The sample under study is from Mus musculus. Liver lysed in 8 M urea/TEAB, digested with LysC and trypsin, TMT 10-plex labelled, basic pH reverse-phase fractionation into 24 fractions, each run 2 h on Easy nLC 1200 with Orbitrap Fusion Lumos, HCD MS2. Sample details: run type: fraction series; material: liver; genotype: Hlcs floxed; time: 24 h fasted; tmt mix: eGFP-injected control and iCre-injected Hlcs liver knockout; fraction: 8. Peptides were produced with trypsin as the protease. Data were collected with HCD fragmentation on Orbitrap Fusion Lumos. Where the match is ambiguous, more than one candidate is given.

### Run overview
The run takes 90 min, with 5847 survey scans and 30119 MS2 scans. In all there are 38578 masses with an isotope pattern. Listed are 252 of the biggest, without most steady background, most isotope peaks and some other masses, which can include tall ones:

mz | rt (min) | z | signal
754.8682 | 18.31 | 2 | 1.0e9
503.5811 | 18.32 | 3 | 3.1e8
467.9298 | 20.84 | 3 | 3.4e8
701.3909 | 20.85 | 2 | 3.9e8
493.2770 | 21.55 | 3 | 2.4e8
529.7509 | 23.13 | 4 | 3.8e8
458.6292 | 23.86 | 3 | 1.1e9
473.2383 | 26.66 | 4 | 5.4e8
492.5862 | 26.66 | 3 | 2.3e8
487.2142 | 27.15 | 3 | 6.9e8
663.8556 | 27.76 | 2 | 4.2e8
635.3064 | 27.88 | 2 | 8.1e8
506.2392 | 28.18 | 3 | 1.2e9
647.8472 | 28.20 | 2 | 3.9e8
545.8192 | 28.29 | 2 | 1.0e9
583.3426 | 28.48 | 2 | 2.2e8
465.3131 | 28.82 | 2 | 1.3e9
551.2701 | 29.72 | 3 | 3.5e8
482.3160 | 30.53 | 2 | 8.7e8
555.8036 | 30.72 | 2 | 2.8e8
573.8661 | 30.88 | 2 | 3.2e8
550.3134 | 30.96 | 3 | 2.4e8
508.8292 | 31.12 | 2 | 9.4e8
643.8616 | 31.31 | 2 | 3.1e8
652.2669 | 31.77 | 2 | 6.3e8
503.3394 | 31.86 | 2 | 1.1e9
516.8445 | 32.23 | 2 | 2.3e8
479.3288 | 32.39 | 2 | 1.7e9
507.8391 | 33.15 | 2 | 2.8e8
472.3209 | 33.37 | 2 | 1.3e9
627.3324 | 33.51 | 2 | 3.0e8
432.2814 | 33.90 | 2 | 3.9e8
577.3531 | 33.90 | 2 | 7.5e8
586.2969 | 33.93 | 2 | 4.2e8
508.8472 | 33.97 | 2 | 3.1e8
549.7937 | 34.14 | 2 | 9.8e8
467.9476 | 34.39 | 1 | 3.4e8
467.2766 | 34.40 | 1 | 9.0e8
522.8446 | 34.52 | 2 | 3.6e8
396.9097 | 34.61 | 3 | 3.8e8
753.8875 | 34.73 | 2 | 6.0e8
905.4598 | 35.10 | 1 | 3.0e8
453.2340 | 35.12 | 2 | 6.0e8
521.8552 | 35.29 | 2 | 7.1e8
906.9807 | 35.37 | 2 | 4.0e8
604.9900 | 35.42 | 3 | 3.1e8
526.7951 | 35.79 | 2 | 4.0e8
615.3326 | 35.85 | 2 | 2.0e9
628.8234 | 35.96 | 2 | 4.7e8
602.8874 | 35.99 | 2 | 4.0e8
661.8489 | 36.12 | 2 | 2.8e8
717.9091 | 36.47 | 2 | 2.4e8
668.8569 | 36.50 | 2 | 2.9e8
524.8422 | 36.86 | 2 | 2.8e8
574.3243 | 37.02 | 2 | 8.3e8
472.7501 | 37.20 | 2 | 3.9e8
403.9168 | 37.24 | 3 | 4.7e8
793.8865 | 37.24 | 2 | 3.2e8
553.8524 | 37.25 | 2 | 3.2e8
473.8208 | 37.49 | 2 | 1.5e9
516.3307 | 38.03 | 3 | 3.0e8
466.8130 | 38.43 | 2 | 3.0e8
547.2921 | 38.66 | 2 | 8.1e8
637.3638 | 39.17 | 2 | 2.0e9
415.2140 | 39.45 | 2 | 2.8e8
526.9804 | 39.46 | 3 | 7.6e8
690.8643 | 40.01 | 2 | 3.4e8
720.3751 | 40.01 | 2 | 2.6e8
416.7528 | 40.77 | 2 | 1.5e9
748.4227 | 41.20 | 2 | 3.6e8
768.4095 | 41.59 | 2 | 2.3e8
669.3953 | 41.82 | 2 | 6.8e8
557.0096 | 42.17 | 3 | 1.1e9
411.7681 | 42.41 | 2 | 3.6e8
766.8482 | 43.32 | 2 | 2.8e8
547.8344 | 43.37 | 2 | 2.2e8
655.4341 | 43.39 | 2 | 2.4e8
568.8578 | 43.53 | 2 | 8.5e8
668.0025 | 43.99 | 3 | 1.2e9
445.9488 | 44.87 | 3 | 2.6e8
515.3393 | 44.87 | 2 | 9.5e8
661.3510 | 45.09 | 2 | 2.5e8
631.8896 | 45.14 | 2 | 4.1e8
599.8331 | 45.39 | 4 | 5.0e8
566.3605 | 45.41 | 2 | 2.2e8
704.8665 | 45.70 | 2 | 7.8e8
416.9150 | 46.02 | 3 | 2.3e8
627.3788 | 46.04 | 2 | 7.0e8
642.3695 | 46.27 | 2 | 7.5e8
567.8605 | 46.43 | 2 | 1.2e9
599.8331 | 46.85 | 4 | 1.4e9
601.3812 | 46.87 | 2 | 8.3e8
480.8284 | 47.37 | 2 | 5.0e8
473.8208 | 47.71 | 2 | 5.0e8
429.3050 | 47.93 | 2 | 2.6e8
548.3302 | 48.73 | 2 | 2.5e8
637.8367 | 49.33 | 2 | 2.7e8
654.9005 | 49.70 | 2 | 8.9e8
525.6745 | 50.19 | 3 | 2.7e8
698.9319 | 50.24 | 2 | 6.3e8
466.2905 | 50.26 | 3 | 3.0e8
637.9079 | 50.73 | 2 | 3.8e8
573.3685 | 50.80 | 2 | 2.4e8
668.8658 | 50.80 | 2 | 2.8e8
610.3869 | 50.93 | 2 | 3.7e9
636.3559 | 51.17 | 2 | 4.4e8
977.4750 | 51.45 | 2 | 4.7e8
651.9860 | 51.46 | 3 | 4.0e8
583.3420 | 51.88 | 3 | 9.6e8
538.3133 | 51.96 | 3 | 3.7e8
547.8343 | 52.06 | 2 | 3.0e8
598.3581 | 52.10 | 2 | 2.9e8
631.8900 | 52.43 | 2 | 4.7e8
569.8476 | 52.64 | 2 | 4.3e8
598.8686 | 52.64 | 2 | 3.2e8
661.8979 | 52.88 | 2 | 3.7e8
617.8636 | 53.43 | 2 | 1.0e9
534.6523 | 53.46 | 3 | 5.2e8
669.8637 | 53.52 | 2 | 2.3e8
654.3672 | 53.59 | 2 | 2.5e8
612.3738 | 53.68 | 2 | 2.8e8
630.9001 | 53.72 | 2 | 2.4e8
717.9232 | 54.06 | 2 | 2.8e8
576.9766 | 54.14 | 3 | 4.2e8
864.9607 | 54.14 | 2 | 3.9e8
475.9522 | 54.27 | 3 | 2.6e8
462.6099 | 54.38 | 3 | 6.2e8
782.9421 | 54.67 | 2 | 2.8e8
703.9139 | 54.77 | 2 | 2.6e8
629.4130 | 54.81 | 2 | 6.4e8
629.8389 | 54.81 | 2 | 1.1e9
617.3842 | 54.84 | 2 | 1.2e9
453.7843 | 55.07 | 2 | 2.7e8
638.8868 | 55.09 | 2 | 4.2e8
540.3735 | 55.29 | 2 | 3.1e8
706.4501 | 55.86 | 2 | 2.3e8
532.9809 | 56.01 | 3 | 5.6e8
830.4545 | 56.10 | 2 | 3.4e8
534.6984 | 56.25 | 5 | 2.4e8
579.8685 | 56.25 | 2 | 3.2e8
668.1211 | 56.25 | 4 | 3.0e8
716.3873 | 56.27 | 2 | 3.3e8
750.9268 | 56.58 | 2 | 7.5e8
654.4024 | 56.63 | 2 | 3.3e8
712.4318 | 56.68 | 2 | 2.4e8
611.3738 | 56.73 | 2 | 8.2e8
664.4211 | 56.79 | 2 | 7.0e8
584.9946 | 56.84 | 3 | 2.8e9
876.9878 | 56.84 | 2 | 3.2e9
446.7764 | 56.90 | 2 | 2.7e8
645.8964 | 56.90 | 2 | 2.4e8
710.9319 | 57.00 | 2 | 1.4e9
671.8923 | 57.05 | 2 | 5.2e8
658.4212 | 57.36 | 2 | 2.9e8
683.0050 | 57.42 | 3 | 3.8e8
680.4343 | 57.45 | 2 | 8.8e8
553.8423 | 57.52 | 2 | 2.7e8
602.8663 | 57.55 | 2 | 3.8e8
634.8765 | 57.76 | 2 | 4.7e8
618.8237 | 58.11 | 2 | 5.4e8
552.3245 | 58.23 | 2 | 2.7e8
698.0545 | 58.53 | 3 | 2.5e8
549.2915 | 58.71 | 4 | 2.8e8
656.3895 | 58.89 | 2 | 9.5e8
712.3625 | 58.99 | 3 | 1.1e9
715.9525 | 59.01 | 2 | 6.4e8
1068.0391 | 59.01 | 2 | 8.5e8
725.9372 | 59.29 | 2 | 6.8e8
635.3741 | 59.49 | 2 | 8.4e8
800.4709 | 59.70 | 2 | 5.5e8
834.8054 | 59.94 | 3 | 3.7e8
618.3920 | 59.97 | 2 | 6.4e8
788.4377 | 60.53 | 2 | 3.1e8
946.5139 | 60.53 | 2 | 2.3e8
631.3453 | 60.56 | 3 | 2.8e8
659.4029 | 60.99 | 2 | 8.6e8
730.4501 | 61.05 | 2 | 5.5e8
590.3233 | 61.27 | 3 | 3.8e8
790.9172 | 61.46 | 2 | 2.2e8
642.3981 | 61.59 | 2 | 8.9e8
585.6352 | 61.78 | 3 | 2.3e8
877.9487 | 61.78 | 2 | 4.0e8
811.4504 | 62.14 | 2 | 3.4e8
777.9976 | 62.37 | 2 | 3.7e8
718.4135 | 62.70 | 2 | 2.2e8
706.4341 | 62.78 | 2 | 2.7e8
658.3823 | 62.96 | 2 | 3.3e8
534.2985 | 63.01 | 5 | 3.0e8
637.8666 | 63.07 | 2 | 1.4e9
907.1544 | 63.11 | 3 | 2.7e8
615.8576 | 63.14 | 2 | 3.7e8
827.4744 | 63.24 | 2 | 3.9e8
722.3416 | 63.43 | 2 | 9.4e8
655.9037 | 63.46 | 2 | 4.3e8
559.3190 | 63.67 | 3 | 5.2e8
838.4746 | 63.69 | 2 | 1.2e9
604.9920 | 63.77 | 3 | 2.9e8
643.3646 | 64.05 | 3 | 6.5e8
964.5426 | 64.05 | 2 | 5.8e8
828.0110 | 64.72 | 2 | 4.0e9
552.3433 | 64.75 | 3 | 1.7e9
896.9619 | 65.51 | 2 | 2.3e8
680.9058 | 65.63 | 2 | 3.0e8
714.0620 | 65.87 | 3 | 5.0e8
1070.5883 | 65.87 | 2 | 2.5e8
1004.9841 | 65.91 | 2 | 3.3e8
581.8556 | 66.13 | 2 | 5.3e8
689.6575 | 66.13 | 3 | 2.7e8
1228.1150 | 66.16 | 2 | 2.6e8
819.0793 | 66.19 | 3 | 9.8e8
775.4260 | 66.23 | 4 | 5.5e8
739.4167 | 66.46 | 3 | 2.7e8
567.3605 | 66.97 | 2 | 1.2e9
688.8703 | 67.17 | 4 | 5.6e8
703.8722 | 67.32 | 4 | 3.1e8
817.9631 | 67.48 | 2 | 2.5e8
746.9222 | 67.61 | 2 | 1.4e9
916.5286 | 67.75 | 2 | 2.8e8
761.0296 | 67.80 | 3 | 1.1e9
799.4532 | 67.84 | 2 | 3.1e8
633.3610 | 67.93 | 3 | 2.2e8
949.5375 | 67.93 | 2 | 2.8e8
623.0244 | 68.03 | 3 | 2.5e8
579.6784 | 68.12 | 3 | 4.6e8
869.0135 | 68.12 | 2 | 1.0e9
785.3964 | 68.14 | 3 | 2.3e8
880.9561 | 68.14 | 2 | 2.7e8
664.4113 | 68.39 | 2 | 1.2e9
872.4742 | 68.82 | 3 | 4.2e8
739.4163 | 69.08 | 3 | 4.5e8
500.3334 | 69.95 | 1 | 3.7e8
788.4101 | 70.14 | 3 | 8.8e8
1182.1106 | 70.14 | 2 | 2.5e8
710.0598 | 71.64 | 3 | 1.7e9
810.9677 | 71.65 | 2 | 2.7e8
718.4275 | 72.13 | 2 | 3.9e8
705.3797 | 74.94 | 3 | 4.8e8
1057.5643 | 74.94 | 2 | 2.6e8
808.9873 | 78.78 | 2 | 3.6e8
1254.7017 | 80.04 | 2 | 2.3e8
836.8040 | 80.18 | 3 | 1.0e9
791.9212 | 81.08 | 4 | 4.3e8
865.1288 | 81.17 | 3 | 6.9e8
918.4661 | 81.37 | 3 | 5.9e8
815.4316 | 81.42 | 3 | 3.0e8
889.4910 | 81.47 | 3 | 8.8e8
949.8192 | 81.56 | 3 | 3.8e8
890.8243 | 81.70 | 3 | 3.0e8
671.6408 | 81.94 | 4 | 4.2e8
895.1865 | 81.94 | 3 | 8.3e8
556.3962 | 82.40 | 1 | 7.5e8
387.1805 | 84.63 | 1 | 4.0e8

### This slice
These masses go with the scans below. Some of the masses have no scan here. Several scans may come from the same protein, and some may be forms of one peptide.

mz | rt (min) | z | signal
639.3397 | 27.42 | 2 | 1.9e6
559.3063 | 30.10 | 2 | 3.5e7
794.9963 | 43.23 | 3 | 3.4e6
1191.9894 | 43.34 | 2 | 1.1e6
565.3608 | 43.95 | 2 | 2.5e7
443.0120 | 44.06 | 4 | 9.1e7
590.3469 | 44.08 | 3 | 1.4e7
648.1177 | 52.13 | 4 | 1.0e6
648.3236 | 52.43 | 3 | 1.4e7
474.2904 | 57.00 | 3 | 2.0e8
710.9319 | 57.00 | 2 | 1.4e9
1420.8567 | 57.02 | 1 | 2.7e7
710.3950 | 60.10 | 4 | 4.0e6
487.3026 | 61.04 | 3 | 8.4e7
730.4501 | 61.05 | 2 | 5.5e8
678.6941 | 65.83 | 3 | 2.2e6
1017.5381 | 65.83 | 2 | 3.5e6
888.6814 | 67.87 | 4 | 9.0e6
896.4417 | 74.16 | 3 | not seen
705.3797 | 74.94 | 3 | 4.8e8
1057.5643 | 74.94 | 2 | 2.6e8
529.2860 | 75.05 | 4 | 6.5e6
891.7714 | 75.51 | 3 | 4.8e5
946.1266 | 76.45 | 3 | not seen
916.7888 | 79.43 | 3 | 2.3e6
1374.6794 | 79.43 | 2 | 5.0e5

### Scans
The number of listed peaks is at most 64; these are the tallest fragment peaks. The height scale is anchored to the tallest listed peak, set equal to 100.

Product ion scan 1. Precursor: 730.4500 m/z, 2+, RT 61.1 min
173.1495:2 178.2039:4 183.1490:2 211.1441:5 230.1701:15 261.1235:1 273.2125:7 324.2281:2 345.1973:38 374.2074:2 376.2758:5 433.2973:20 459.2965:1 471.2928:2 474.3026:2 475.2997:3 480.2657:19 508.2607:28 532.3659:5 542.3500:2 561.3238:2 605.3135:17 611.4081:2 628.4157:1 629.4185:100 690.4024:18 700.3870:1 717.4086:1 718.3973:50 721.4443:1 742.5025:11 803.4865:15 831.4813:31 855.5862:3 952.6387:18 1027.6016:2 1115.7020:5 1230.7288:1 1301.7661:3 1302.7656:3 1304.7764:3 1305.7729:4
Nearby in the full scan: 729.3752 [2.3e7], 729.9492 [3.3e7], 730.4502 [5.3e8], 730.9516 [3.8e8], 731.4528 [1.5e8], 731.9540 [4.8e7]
Suggested sequence: (tmt)-DYPLIPVGK(tmt) - 99%
Peak identities: 183.15 is internal-PL-CO, 211.14 is internal-PL, 230.17 is whole tag, 261.12 is internal-YP, 324.23 is internal-PLI, 345.20 is b1, 374.21 is internal-YPL, 376.28 is y1, 433.30 is y2, 480.27 is a2, 508.26 is b2, 532.37 is y3, 605.31 is b3, 611.41 is y4-H2O, 629.42 is y4, 690.40 is a4, 700.39 is b4-H2O, 718.40 is b4, 721.44 is prec-H2O^2+, 742.50 is y5, 803.49 is a5, 831.48 is b5, 855.59 is y6, 952.64 is y7, 1027.60 is b7, 1115.70 is y8

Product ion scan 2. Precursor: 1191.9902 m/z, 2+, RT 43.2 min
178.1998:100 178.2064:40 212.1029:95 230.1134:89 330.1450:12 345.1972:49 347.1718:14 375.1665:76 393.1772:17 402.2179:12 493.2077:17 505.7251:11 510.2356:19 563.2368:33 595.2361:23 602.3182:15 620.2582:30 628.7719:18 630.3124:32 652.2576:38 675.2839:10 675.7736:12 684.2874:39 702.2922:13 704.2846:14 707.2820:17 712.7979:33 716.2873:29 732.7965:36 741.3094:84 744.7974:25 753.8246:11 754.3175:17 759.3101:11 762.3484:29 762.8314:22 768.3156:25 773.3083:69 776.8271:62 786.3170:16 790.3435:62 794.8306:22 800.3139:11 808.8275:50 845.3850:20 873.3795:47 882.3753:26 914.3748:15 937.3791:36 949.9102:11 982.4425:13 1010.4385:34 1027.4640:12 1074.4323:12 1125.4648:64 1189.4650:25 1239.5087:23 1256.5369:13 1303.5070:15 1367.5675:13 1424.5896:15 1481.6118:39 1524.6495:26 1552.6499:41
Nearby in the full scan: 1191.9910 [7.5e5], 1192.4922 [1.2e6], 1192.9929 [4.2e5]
Suggested sequence: (tmt)-DGPMC(cam)M(ox)HDNQGGAPNYYPN - 99%
Peak identities: 212.10 is y2-H2O, 230.11 is y2, 345.20 is b1, 375.17 is y3-H2O, 393.18 is y3, 402.22 is b2, 602.32 is a4, 630.31 is b4, 652.26 is b9^2+, 707.28 is b10-H2O^2+, 716.29 is b10^2+, 744.80 is b11^2+, 762.35 is a5, 773.31 is b12^2+, 790.34 is b5, 800.31 is b13-NH3^2+, 808.83 is b13^2+, 873.38 is b6-CH4SO, 914.37 is b15^2+, 937.38 is b6, 1010.44 is b7-CH4SO, 1074.43 is b7, 1125.46 is b8-CH4SO, 1189.47 is b8, 1239.51 is b9-CH4SO, 1303.51 is b9, 1367.57 is b10-CH4SO, 1424.59 is b11-CH4SO, 1481.61 is b12-CH4SO, 1552.65 is b13-CH4SO

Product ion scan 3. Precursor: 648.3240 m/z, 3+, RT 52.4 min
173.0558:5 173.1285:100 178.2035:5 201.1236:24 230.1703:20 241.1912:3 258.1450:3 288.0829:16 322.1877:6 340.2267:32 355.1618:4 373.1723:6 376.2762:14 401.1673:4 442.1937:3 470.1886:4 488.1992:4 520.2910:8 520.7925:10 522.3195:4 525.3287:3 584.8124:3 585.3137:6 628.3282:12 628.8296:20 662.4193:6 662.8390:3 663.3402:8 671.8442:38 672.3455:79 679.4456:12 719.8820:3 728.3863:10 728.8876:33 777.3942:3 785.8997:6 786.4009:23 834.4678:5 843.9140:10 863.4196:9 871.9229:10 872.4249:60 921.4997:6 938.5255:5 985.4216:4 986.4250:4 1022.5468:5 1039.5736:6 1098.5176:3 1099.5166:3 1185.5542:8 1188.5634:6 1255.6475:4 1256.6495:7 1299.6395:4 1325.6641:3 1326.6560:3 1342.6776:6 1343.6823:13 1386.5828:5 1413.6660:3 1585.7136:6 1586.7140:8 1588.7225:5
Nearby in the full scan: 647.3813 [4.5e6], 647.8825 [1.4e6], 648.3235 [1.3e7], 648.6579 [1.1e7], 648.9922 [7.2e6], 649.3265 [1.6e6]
Suggested sequence: unknown

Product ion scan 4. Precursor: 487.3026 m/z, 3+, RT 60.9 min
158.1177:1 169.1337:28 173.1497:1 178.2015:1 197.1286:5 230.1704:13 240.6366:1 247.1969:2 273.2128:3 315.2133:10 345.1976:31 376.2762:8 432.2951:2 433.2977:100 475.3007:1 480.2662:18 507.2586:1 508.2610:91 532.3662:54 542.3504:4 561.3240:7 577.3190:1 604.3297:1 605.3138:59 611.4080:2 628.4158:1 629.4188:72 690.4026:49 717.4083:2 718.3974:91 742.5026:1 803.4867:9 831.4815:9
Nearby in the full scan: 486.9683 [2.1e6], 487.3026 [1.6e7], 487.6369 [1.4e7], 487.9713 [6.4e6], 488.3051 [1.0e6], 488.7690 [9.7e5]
The same neutral mass as scan 1, at another charge and at about the same time. Recurring here: that scan's b3, b4, b5, y1, y2, y3, y4 and y5.
Suggested sequence: (tmt)-DYPLIPVGK(tmt) - 99%
Peak identities: 169.13 is internal-PV-CO, 197.13 is internal-PV, 230.17 is whole tag, 315.21 is y4^2+, 345.20 is b1, 376.28 is y1, 433.30 is y2, 480.27 is a2, 508.26 is b2, 532.37 is y3, 577.32 is a3, 605.31 is b3, 611.41 is y4-H2O, 629.42 is y4, 690.40 is a4, 718.40 is b4, 742.50 is y5, 803.49 is a5, 831.48 is b5

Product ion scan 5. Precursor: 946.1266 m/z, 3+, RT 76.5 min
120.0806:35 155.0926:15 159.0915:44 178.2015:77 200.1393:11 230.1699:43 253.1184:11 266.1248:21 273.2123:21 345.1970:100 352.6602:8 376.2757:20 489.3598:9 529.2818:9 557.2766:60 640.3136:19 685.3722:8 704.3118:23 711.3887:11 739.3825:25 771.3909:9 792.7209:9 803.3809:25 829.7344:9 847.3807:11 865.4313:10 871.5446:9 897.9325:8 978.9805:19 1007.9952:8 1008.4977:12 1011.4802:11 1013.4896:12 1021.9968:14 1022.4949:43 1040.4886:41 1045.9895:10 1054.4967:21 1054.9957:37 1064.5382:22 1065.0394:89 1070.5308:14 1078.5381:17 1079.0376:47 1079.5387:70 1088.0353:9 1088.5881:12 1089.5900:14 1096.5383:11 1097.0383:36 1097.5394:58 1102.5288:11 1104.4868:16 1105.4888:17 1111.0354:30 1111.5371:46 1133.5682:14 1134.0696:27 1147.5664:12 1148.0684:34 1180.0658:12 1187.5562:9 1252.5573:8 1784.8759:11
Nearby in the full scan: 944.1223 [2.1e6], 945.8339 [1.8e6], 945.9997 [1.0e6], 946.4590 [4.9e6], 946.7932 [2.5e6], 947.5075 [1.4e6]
Suggested sequence: (tmt)-DPDM(ox)VWDFWSLRPESLHQVSF - 75%
Peak identities: 120.08 is immonium F, 159.09 is immonium W, 230.17 is whole tag, 253.12 is y2, 345.20 is b1, 529.28 is a3, 557.28 is b3, 640.31 is b4-CH4SO, 704.31 is b4, 739.38 is b5-CH4SO, 803.38 is b5, 1008.50 is y16-H2O^2+, 1040.49 is b7-CH4SO, 1104.49 is b7, 1105.49 is b7 iso1, 1187.56 is b8-CH4SO

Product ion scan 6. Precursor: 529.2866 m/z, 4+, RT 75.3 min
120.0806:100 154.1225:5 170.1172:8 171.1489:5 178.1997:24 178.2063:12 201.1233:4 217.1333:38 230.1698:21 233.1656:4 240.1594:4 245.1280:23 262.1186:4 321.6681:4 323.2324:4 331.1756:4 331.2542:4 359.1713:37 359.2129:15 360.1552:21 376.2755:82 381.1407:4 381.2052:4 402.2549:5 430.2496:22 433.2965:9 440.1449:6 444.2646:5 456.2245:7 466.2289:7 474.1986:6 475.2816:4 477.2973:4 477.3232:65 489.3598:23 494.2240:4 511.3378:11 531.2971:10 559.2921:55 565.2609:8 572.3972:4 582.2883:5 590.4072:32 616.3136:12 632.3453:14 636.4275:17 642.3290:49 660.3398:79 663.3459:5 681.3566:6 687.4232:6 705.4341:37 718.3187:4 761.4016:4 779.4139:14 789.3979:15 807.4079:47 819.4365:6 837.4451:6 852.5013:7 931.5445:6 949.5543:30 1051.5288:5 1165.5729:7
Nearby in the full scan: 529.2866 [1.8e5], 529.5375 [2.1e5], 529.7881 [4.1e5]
Suggested sequence: (tmt)-EAETFPFNPFDLTK(tmt) - 99%
Peak identities: 120.08 is immonium F, 217.13 is internal-FP-CO, 230.17 is whole tag, 245.13 is internal-FP, 262.12 is internal-FN, 359.17 is internal-PFN, 359.21 is b1, 360.16 is internal-PFD, 376.28 is y1, 402.25 is a2, 430.25 is b2, 456.22 is internal-PFNP, 474.20 is internal-NPFD, 475.28 is y6^2+, 477.32 is y2, 531.30 is a3, 559.29 is b3, 572.40 is y3-H2O, 590.41 is y3, 632.35 is a4, 642.33 is b4-H2O, 660.34 is b4, 687.42 is y4-H2O, 705.43 is y4, 718.32 is internal-PFNPFD, 779.41 is a5, 789.40 is b5-H2O, 807.41 is b5, 852.50 is y5, 931.54 is y6-H2O, 949.55 is y6, 1051.53 is b7, 1165.57 is b8

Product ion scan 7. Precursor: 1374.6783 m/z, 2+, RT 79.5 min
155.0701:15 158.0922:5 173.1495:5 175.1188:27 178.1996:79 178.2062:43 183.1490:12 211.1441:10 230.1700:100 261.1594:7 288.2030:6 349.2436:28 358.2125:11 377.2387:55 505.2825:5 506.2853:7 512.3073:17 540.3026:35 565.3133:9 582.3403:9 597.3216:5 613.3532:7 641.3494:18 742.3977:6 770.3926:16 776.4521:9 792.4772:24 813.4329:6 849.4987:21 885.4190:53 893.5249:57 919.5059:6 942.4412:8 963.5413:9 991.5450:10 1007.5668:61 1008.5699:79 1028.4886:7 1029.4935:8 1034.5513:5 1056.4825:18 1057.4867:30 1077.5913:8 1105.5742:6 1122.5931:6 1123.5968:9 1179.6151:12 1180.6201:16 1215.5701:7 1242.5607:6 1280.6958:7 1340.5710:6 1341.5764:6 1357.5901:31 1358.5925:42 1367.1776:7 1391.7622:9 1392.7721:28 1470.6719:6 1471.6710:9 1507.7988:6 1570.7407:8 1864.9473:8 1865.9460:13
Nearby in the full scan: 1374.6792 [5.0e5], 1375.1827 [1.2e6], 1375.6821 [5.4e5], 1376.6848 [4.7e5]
Suggested sequence: (tmt)-FYTEDGNWDLVGN(deam)NTPIFFIR - 70%; (tmt)-FYTEDGNWDLVGNN(deam)TPIFFIR - 30%
Peak identities under the best match: 158.09 is y1-NH3, 175.12 is y1, 183.15 is internal-PI-CO, 211.14 is internal-PI, 230.17 is whole tag, 261.16 is internal-IF, 288.20 is y2, 349.24 is a1, 358.21 is internal-PIF, 377.24 is b1, 505.28 is internal-PIFF, 512.31 is a2, 540.30 is b2, 565.31 is y4-NH3, 582.34 is y4, 613.35 is a3, 641.35 is b3, 742.40 is a4, 770.39 is b4, 792.48 is y6, 885.42 is b5, 893.52 is y7, 942.44 is b6, 1007.57 is y8, 1028.49 is a7, 1029.49 is a7 iso1, 1056.48 is b7, 1105.57 is y9-NH3, 1122.59 is y9, 1179.62 is y10, 1180.62 is y10 iso1, 1242.56 is b8, 1340.57 is b9-NH3, 1341.58 is b9-NH3 iso1, 1357.59 is b9, 1358.59 is b9 iso1, 1391.76 is y12, 1470.67 is b10, 1471.67 is b10 iso1

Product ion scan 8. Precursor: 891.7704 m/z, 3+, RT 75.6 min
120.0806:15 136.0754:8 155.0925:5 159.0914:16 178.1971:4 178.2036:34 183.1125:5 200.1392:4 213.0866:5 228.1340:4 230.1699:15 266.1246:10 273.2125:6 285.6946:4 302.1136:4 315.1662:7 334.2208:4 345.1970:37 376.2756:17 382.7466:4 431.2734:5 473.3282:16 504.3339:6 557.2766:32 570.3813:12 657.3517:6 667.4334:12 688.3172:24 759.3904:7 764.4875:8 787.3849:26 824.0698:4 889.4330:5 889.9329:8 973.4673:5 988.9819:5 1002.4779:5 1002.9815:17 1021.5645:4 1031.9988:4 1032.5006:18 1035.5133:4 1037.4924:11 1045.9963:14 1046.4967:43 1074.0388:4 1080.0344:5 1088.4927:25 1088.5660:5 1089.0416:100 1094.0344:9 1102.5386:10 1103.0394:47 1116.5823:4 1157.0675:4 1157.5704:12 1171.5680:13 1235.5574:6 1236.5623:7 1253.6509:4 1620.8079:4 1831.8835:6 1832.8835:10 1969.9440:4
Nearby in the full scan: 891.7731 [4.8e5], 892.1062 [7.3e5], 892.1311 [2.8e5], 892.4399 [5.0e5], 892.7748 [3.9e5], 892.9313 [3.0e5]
Suggested sequence: (tmt)-DPDMVWDFWSLRPESLHQVS - 99%
Peak identities: 120.08 is immonium F, 159.09 is immonium W, 230.17 is whole tag, 315.17 is y3-H2O, 345.20 is b1, 557.28 is b3, 688.32 is b4, 759.39 is a5, 787.38 is b5, 889.43 is b12^2+, 889.93 is b12^2+ iso1, 973.47 is b6, 1002.48 is b14^2+, 1035.51 is y9-NH3, 1046.00 is b15^2+, 1088.49 is b7, 1094.03 is b16-NH3^2+, 1102.54 is b16^2+, 1235.56 is b8, 1236.56 is b8 iso1

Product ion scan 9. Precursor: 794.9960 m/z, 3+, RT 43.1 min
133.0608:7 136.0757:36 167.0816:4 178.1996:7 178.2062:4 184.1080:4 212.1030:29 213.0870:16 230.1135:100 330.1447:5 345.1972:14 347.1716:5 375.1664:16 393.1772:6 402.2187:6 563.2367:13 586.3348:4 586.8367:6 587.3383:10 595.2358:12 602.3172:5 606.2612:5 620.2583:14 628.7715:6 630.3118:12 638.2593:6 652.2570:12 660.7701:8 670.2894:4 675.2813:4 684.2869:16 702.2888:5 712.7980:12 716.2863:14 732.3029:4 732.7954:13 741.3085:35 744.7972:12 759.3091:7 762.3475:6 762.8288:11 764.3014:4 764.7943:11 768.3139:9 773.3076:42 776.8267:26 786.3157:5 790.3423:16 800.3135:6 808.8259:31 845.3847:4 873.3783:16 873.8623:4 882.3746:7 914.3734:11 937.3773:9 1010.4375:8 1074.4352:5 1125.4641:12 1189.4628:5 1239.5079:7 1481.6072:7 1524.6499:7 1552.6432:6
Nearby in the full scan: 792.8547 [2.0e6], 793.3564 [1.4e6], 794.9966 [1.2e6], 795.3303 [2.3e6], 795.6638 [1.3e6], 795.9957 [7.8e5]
The same neutral mass as scan 2, at another charge and at about the same time. Recurring here: that scan's b9^2+, b10^2+, b11^2+, b12^2+, b13^2+, b15^2+, y2 and y3.
Suggested sequence: (tmt)-DGPMC(cam)M(ox)HDNQGGAPNYYPN - 99%
Peak identities: 133.06 is y1, 136.08 is immonium Y, 212.10 is y2-H2O, 213.09 is y2-NH3, 230.11 is y2, 345.20 is b1, 375.17 is y3-H2O, 393.18 is y3, 402.22 is b2, 595.24 is b8^2+, 602.32 is a4, 630.31 is b4, 652.26 is b9^2+, 670.29 is y5, 716.29 is b10^2+, 744.80 is b11^2+, 762.35 is a5, 764.30 is b12-H2O^2+, 764.79 is b12-NH3^2+, 773.31 is b12^2+, 790.34 is b5, 800.31 is b13-NH3^2+, 808.83 is b13^2+, 873.38 is b6-CH4SO, 914.37 is b15^2+, 937.38 is b6, 1010.44 is b7-CH4SO, 1074.44 is b7, 1125.46 is b8-CH4SO, 1189.46 is b8, 1239.51 is b9-CH4SO, 1481.61 is b12-CH4SO, 1552.64 is b13-CH4SO

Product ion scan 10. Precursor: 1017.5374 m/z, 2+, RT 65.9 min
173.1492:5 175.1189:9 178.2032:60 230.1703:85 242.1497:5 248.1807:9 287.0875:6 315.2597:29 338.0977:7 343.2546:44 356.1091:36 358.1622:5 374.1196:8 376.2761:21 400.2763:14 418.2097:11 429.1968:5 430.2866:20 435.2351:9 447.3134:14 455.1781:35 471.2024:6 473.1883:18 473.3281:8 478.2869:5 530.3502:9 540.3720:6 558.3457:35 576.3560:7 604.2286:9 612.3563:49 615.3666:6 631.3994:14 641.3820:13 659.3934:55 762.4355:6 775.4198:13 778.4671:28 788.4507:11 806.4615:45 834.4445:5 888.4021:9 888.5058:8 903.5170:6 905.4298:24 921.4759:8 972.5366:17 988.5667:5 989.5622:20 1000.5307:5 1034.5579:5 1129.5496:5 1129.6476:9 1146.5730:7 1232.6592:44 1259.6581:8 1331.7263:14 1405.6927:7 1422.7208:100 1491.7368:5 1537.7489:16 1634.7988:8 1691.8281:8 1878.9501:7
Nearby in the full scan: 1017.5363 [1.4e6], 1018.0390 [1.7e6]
Suggested sequence: (tmt)-LGPN(deam)YLQIPVNC(cam)PYR - 99%
Peak identities: 175.12 is y1, 230.17 is whole tag, 315.26 is a1, 343.25 is b1, 400.28 is b2, 418.21 is y3-NH3, 435.24 is y3, 471.20 is internal-PVNC(cam), 612.36 is b4, 775.42 is b5, 888.40 is y7-NH3, 888.51 is b6, 905.43 is y7, 1129.55 is y9-NH3, 1129.65 is b8, 1146.57 is y9, 1259.66 is y10, 1405.69 is y11-NH3, 1422.72 is y11, 1537.75 is y12, 1634.80 is y13, 1691.83 is y14

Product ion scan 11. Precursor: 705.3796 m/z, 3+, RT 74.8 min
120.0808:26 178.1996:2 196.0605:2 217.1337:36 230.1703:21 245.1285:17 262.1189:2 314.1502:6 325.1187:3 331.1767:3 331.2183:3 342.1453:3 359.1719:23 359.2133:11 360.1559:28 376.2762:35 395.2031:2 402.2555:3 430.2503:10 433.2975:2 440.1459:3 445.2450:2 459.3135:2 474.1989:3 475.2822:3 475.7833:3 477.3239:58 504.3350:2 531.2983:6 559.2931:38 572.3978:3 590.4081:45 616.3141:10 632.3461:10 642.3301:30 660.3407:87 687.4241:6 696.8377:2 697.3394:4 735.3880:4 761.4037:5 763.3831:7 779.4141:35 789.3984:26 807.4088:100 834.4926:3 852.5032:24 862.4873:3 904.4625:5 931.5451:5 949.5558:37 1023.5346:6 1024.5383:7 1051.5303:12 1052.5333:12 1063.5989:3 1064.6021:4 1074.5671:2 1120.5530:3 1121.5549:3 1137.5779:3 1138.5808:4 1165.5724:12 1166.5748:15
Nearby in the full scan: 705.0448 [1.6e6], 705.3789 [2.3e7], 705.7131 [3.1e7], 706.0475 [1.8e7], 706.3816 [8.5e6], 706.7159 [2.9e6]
The same neutral mass as scan 6, in a different charge state and at about the same time. Recurring here: scan 6's b7, b8, y1, y2, y3, y5, y6 and y6^2+.
Suggested sequence: (tmt)-EAETFPFNPFDLTK(tmt) - 99%
Peak identities: 120.08 is immonium F, 217.13 is internal-FP-CO, 230.17 is whole tag, 245.13 is internal-FP, 262.12 is internal-FN, 331.22 is a1, 359.17 is internal-PFN, 359.21 is b1, 360.16 is internal-PFD, 376.28 is y1, 402.26 is a2, 430.25 is b2, 459.31 is y2-H2O, 474.20 is internal-NPFD, 475.28 is y6^2+, 475.78 is y6^2+ iso1, 477.32 is y2, 531.30 is a3, 559.29 is b3, 572.40 is y3-H2O, 590.41 is y3, 632.35 is a4, 642.33 is b4-H2O, 660.34 is b4, 687.42 is y4-H2O, 779.41 is a5, 789.40 is b5-H2O, 807.41 is b5, 834.49 is y5-H2O, 852.50 is y5, 904.46 is b6, 931.55 is y6-H2O, 949.56 is y6, 1023.53 is a7, 1024.54 is a7 iso1, 1051.53 is b7, 1052.53 is b7 iso1, 1063.60 is y7, 1064.60 is y7 iso1, 1137.58 is a8, 1138.58 is a8 iso1, 1165.57 is b8, 1166.57 is b8 iso1

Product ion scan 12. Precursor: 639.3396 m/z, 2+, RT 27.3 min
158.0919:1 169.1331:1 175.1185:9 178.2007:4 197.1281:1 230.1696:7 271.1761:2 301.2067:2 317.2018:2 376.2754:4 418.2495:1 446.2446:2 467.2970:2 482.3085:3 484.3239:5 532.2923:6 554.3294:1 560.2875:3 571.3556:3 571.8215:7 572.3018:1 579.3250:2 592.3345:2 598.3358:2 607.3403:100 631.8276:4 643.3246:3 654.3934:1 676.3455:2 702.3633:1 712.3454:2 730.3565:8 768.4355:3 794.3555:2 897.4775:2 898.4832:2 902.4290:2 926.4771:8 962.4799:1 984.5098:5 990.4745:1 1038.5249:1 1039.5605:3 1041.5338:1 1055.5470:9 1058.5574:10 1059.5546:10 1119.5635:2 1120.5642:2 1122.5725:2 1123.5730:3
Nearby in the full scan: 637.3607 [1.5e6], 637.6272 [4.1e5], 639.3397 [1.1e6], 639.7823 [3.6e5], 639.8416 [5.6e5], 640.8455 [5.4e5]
Suggested sequence: (tmt)-SENM(ox)SPVLR - 99%
Peak identities: 158.09 is y1-NH3, 175.12 is y1, 230.17 is whole tag, 271.18 is y2-NH3, 317.20 is b1, 418.25 is a2, 446.24 is b2, 467.30 is y4-NH3, 484.32 is y4, 532.29 is a3, 554.33 is y5-NH3, 560.29 is b3, 571.36 is y5, 607.34 is prec-CH4SO^2+, 643.32 is b4-CH4SO, 654.39 is y6-CH4SO, 730.36 is b5-CH4SO, 768.44 is y7-CH4SO, 794.36 is b5, 897.48 is y8-CH4SO, 898.48 is y8-CH4SO iso1, 926.48 is b7-CH4SO, 962.48 is a7, 990.47 is b7, 1039.56 is b8-CH4SO

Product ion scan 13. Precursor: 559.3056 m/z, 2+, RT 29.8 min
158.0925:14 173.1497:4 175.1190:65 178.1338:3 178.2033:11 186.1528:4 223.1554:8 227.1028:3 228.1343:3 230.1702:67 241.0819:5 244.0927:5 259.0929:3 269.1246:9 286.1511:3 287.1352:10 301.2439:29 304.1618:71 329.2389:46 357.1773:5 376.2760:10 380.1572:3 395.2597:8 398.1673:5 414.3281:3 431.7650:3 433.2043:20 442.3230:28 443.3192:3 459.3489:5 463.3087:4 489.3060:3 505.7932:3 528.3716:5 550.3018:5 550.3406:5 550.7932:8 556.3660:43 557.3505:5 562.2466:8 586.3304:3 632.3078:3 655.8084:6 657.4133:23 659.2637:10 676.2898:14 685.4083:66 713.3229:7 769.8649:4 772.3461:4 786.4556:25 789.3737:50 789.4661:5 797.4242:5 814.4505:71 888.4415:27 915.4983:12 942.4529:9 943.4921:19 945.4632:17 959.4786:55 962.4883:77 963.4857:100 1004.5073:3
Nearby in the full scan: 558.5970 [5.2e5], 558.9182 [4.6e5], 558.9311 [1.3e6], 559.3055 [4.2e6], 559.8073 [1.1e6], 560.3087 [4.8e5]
Suggested sequence: (tmt)-VLNEEER - 99%
Peak identities: 158.09 is y1-NH3, 175.12 is y1, 228.13 is internal-LN, 230.17 is whole tag, 241.08 is internal-EE-H2O, 244.09 is internal-NE, 259.09 is internal-EE, 286.15 is y2-H2O, 287.14 is y2-NH3, 301.24 is a1, 304.16 is y2, 329.24 is b1, 357.18 is internal-LNE, 414.33 is a2, 433.20 is y3, 442.32 is b2, 528.37 is a3, 550.30 is prec-H2O^2+, 550.79 is prec-NH3^2+, 556.37 is b3, 562.25 is y4, 657.41 is a4, 659.26 is y5-NH3, 676.29 is y5, 685.41 is b4, 772.35 is y6-NH3, 786.46 is a5, 789.37 is y6, 797.42 is b5-NH3, 814.45 is b5, 915.50 is a6, 943.49 is b6

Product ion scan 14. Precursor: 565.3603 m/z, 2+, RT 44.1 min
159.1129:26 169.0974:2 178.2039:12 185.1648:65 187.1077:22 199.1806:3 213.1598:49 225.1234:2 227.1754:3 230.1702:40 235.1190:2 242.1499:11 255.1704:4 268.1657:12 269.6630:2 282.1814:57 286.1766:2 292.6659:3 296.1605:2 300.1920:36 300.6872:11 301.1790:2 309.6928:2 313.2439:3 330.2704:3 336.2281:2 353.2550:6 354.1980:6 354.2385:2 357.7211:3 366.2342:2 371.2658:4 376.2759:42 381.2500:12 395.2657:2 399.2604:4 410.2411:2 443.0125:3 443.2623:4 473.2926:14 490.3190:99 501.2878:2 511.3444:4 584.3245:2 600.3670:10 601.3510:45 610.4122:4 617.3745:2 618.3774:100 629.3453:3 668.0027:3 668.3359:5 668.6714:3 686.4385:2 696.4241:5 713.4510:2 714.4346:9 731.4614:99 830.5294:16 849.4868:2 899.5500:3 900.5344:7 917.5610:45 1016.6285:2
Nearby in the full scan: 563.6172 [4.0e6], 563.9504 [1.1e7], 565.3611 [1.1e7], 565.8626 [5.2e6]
Suggested sequence: LVSVLQNK(tmt) - 99%
Peak identities: 159.11 is internal-VS-CO, 169.10 is internal-VS-H2O, 185.16 is a2, 187.11 is internal-VS, 213.16 is b2, 230.17 is whole tag, 242.15 is internal-LQ, 268.17 is internal-VSV-H2O, 282.18 is b3-H2O, 286.18 is internal-VSV, 300.19 is b3, 357.72 is y4-NH3^2+, 366.23 is y4^2+, 371.27 is a4, 376.28 is y1, 381.25 is b4-H2O, 399.26 is b4, 473.29 is y2-NH3, 490.32 is y2, 600.37 is y3-H2O, 601.35 is y3-NH3, 618.38 is y3, 713.45 is y4-H2O, 714.43 is y4-NH3, 731.46 is y4, 830.53 is y5, 899.55 is y6-H2O, 900.53 is y6-NH3, 917.56 is y6, 1016.63 is y7

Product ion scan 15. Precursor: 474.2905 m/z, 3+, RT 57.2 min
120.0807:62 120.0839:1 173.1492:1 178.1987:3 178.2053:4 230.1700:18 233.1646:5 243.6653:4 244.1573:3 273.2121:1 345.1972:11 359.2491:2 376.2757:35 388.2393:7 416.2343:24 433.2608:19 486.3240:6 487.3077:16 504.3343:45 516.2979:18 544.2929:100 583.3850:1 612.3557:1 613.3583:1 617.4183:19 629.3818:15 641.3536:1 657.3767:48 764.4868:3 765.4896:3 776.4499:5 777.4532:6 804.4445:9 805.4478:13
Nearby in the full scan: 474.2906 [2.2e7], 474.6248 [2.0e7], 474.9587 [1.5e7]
Suggested sequence: (tmt)-DAQLFIQK(tmt) - 99%
Peak identities: 120.08 is immonium F, 230.17 is whole tag, 244.16 is y2-NH3^2+, 345.20 is b1, 359.25 is y1-NH3, 376.28 is y1, 388.24 is a2, 416.23 is b2, 486.32 is y2-H2O, 487.31 is y2-NH3, 504.33 is y2, 516.30 is a3, 544.29 is b3, 617.42 is y3, 629.38 is a4, 657.38 is b4, 764.49 is y4, 776.45 is a5, 804.44 is b5

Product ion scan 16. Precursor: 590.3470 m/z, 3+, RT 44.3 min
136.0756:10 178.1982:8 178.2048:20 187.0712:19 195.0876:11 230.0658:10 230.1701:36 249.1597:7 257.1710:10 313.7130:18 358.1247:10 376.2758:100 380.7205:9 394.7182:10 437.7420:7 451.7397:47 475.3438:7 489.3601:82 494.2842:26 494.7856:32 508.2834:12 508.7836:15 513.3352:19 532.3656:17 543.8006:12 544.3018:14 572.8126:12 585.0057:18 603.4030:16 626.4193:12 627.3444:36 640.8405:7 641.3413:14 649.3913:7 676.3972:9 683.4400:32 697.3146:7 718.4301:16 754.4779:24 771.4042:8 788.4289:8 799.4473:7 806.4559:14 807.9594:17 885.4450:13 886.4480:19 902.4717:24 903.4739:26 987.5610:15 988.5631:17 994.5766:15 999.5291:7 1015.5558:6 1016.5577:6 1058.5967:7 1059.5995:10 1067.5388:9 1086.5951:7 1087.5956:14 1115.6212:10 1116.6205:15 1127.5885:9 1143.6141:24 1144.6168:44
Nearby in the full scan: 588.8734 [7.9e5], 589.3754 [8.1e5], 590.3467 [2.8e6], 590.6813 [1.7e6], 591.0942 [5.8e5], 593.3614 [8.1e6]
Suggested sequence: (tmt)-RLC(cam)ENIAGHLK(tmt) - 99%
Peak identities: 230.17 is whole tag, 313.71 is y3^2+, 376.28 is y1, 394.72 is b4^2+, 451.74 is b5^2+, 489.36 is y2, 508.28 is b6^2+, 508.78 is b6^2+ iso1, 543.80 is b7^2+, 544.30 is b7^2+ iso1, 626.42 is y3, 640.84 is b9^2+, 683.44 is y4, 754.48 is y5, 771.40 is b4-NH3, 788.43 is b4, 885.45 is b5-NH3, 902.47 is b5, 903.47 is b5 iso1, 987.56 is a6, 988.56 is a6 iso1, 1015.56 is b6, 1016.56 is b6 iso1, 1058.60 is a7, 1086.60 is b7, 1115.62 is a8, 1143.61 is b8

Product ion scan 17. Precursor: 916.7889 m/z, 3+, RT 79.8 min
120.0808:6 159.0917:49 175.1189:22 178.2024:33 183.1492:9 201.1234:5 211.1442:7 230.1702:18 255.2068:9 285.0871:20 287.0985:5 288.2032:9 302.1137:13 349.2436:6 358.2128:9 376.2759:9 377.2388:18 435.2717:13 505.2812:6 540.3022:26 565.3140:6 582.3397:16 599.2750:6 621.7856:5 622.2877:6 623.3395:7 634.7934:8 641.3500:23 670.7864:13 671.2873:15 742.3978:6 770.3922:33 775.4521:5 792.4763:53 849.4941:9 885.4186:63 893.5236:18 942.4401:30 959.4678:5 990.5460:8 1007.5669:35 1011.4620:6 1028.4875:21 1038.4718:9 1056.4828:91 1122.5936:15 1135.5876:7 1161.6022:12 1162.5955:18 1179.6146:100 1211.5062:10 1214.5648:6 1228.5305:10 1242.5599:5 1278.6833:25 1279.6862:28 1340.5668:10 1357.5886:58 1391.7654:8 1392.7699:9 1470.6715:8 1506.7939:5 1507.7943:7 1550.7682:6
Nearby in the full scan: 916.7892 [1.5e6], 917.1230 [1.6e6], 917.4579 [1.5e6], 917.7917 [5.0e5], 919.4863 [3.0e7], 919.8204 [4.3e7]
Suggested sequence: (tmt)-FYTEDGNWDLVGN(deam)NTPIFFIR - 98%
Peak identities: 120.08 is immonium F, 159.09 is immonium W, 175.12 is y1, 183.15 is internal-PI-CO, 211.14 is internal-PI, 230.17 is whole tag, 287.10 is internal-DGN, 288.20 is y2, 302.11 is internal-WD, 349.24 is a1, 358.21 is internal-PIF, 377.24 is b1, 435.27 is y3, 505.28 is internal-PIFF, 540.30 is b2, 565.31 is y4-NH3, 582.34 is y4, 623.34 is b3-H2O, 641.35 is b3, 742.40 is a4, 770.39 is b4, 775.45 is y6-NH3, 792.48 is y6, 885.42 is b5, 893.52 is y7, 942.44 is b6, 990.55 is y8-NH3, 1007.57 is y8, 1028.49 is a7, 1038.47 is b7-H2O, 1056.48 is b7, 1122.59 is y9, 1161.60 is y10-H2O, 1162.60 is y10-NH3, 1179.61 is y10, 1214.56 is a8, 1242.56 is b8, 1278.68 is y11, 1279.69 is y11 iso1, 1340.57 is b9-NH3, 1357.59 is b9, 1391.77 is y12, 1392.77 is y12 iso1, 1470.67 is b10, 1506.79 is y13, 1507.79 is y13 iso1

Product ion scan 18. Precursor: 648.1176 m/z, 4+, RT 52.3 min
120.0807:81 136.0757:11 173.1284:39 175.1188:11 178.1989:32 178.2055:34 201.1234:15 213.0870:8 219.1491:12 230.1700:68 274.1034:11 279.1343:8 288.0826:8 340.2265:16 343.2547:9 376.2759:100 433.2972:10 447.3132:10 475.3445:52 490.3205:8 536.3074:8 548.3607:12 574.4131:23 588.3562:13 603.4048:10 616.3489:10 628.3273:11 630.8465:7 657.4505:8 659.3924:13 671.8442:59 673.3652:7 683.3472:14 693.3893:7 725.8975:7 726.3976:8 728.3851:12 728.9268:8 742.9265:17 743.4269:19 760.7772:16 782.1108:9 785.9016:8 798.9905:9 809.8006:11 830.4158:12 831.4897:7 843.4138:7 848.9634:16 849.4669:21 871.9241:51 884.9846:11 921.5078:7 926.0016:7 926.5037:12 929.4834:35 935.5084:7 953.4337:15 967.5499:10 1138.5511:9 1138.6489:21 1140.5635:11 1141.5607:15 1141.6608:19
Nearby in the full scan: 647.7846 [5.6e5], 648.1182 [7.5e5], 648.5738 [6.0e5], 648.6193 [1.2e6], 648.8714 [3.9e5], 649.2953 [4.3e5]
Suggested sequence: VFGIRPGSDPTK(tmt)PDATM(ox)VVK(tmt) - 90%
Peak identities: 120.08 is immonium F, 219.15 is a2, 230.17 is whole tag, 376.28 is y1, 475.34 is y2, 574.41 is y3, 657.45 is y4-CH4SO, 742.93 is b12^2+, 743.43 is b12^2+ iso1, 848.96 is b14^2+, 849.47 is b14^2+ iso1, 926.00 is b16-H2O^2+, 926.50 is b16-H2O^2+ iso1, 929.48 is b9

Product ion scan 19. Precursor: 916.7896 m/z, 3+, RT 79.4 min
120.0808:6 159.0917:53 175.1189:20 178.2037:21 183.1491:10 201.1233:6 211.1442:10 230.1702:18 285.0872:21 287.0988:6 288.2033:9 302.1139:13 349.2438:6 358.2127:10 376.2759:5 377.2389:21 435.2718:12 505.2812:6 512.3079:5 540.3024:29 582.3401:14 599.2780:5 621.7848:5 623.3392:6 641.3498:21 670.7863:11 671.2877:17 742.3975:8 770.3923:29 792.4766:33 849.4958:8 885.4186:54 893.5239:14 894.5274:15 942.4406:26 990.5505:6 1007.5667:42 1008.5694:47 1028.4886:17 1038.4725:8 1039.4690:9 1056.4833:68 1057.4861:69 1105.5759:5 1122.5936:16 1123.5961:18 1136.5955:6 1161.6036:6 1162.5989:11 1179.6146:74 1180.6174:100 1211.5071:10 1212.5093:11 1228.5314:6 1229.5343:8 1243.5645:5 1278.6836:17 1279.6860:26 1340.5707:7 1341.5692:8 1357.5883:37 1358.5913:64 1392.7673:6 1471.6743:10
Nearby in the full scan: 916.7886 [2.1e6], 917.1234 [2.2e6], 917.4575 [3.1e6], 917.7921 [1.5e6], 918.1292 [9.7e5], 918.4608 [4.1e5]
Same precursor as scan 17 and at about the same time. Recurring here: scan 17's y3, y4, y6, y7, y8, y9, y10 and y11.
Suggested sequence: (tmt)-FYTEDGNWDLVGN(deam)NTPIFFIR - 98%
Peak identities: 120.08 is immonium F, 159.09 is immonium W, 175.12 is y1, 183.15 is internal-PI-CO, 211.14 is internal-PI, 230.17 is whole tag, 287.10 is internal-DGN, 288.20 is y2, 302.11 is internal-WD, 349.24 is a1, 358.21 is internal-PIF, 377.24 is b1, 435.27 is y3, 505.28 is internal-PIFF, 512.31 is a2, 540.30 is b2, 582.34 is y4, 623.34 is b3-H2O, 641.35 is b3, 742.40 is a4, 770.39 is b4, 792.48 is y6, 885.42 is b5, 893.52 is y7, 894.53 is y7 iso1, 942.44 is b6, 1007.57 is y8, 1008.57 is y8 iso1, 1028.49 is a7, 1038.47 is b7-H2O, 1039.47 is b7-H2O iso1, 1056.48 is b7, 1057.49 is b7 iso1, 1105.58 is y9-NH3, 1122.59 is y9, 1123.60 is y9 iso1, 1161.60 is y10-H2O, 1162.60 is y10-NH3, 1179.61 is y10, 1180.62 is y10 iso1, 1278.68 is y11, 1279.69 is y11 iso1, 1340.57 is b9-NH3, 1341.57 is b9-NH3 iso1, 1357.59 is b9

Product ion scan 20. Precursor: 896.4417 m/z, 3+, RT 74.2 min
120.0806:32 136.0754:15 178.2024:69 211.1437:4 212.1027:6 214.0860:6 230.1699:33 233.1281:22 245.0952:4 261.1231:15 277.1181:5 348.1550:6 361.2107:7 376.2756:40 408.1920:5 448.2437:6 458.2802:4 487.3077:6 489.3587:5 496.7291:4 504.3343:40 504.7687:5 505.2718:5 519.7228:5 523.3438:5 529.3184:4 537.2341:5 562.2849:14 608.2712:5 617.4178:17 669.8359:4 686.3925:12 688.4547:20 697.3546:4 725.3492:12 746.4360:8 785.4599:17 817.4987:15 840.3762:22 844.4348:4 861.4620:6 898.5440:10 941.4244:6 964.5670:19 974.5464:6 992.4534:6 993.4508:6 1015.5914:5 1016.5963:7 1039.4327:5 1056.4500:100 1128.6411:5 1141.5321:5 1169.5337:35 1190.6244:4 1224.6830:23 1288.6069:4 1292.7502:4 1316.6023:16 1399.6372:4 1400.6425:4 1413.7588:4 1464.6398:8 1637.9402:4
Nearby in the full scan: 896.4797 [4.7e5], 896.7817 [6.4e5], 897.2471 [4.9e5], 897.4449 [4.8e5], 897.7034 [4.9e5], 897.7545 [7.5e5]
Suggested sequence: (tmt)-MSNYDTDLFM(ox)PYFEAIQK(tmt) - 99%
Peak identities: 120.08 is immonium F, 136.08 is immonium Y, 230.17 is whole tag, 233.13 is internal-PY-CO, 245.10 is internal-M(ox)P, 261.12 is internal-PY, 277.12 is internal-FE, 348.16 is internal-FEA, 361.21 is b1, 376.28 is y1, 408.19 is internal-LFM(ox), 448.24 is b2, 487.31 is y2-NH3, 504.33 is y2, 537.23 is internal-PYFE, 562.28 is b3, 608.27 is internal-PYFEA, 617.42 is y3, 688.45 is y4, 697.35 is a4, 725.35 is b4, 817.50 is y5, 840.38 is b5, 941.42 is b6, 964.57 is y6, 1039.43 is b7-NH3, 1056.45 is b7, 1141.53 is a8, 1169.53 is b8, 1224.68 is y8, 1288.61 is a9, 1316.60 is b9, 1399.64 is b10-CH4SO, 1400.64 is b10-CH4SO iso1

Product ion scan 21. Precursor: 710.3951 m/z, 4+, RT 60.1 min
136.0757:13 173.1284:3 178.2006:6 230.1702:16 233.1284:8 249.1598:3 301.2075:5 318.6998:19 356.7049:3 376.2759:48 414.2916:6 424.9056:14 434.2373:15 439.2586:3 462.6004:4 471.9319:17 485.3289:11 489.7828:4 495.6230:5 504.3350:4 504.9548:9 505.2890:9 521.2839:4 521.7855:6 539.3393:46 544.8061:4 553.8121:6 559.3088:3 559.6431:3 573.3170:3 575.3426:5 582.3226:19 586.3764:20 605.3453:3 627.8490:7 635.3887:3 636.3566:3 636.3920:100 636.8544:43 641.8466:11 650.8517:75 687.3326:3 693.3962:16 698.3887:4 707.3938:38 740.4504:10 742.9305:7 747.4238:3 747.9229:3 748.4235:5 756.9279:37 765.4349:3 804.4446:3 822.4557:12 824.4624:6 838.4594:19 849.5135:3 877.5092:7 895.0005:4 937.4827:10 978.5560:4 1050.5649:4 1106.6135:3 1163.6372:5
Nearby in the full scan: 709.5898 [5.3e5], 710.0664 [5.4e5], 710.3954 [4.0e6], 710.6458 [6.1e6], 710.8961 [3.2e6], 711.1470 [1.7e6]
Suggested sequence: (tmt)-ALATPGHTQGHLVYLLDGEPYK(tmt) - 99%
Peak identities: 136.08 is immonium Y, 230.17 is whole tag, 301.21 is b1, 318.70 is y3^2+, 376.28 is y1, 414.29 is b2, 434.24 is b11^3+, 439.26 is b7^2+, 471.93 is b12^3+, 485.33 is b3, 489.78 is b8^2+, 504.95 is b13^3+, 505.29 is b13^3+ iso1, 539.34 is y2, 544.81 is b9-H2O^2+, 553.81 is b9^2+, 559.31 is b14^3+, 559.64 is b14^3+ iso1, 573.32 is b10-H2O^2+, 582.32 is b10^2+, 586.38 is b4, 636.39 is y3, 641.85 is b11-H2O^2+, 650.85 is b11^2+, 698.39 is b12-H2O^2+, 707.39 is b12^2+, 740.45 is b6, 747.42 is y4-H2O, 747.92 is b13-H2O^2+, 748.42 is b13-H2O^2+ iso1, 756.93 is b13^2+, 765.43 is y4, 804.44 is y5-H2O, 822.46 is y5, 838.46 is b14^2+, 849.51 is a7, 877.51 is b7, 895.00 is b15^2+, 937.48 is y6, 978.56 is b8, 1050.56 is y7, 1106.61 is b9, 1163.64 is b10

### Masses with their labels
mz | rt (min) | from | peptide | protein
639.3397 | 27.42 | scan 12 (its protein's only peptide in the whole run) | (tmt)-SENM(ox)SPVLR | Fadd (rests on one peptide)
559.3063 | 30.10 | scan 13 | (tmt)-VLNEEER | Cat
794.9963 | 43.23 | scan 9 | (tmt)-DGPMC(cam)M(ox)HDNQGGAPNYYPN | Cat
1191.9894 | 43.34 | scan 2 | (tmt)-DGPMC(cam)M(ox)HDNQGGAPNYYPN | Cat
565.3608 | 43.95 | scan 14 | LVSVLQNK(tmt) | Aars1
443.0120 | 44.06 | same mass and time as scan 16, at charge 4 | (tmt)-RLC(cam)ENIAGHLK(tmt) | Cat
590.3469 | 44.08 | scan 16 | (tmt)-RLC(cam)ENIAGHLK(tmt) | Cat
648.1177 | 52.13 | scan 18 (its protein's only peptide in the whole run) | VFGIRPGSDPTK(tmt)PDATM(ox)VVK(tmt) | Itih3 (rests on one peptide)
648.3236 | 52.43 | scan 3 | unlabelled | -
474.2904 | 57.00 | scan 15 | (tmt)-DAQLFIQK(tmt) | Cat
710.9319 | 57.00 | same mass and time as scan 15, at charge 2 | (tmt)-DAQLFIQK(tmt) | Cat
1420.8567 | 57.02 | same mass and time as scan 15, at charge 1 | (tmt)-DAQLFIQK(tmt) | Cat
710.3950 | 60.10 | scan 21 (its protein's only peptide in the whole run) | (tmt)-ALATPGHTQGHLVYLLDGEPYK(tmt) | Pnkd (rests on one peptide)
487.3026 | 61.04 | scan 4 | (tmt)-DYPLIPVGK(tmt) | Cat
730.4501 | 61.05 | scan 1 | (tmt)-DYPLIPVGK(tmt) | Cat
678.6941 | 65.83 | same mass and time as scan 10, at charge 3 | (tmt)-LGPN(deam)YLQIPVNC(cam)PYR | Cat
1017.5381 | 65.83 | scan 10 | (tmt)-LGPN(deam)YLQIPVNC(cam)PYR | Cat
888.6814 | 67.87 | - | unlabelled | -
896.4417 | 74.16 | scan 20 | (tmt)-MSNYDTDLFM(ox)PYFEAIQK(tmt) | Aars1
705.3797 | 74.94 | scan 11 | (tmt)-EAETFPFNPFDLTK(tmt) | Cat
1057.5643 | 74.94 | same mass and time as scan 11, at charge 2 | (tmt)-EAETFPFNPFDLTK(tmt) | Cat
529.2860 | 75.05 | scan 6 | (tmt)-EAETFPFNPFDLTK(tmt) | Cat
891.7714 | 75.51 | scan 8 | (tmt)-DPDMVWDFWSLRPESLHQVS | Cat
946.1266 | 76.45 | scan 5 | (tmt)-DPDM(ox)VWDFWSLRPESLHQVSF (uncertain) | Cat, if the peptide is right
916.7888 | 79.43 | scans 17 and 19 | (tmt)-FYTEDGNWDLVGN(deam)NTPIFFIR | Cat
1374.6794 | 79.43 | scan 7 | (tmt)-FYTEDGNWDLVGN(deam)NTPIFFIR (site uncertain) | Cat

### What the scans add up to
- Scans 1, 2, 4, 6, 7, 8, 9, 10, 11, 13, 15, 16, 17 and 19: 9 peptides of Catalase (Cat, P24270). These scans cover residues 136-156, 178-197, 288-301, 307-315, 366-380, 389-407, 450-456 and 458-476 of its 527 residues. Scan 5 may belong here too.
- Scans 14 and 20: 2 peptides of Alanine--tRNA ligase, cytoplasmic (Aars1, Q8BGQ7). These scans cover residues 247-272 of its 968 residues.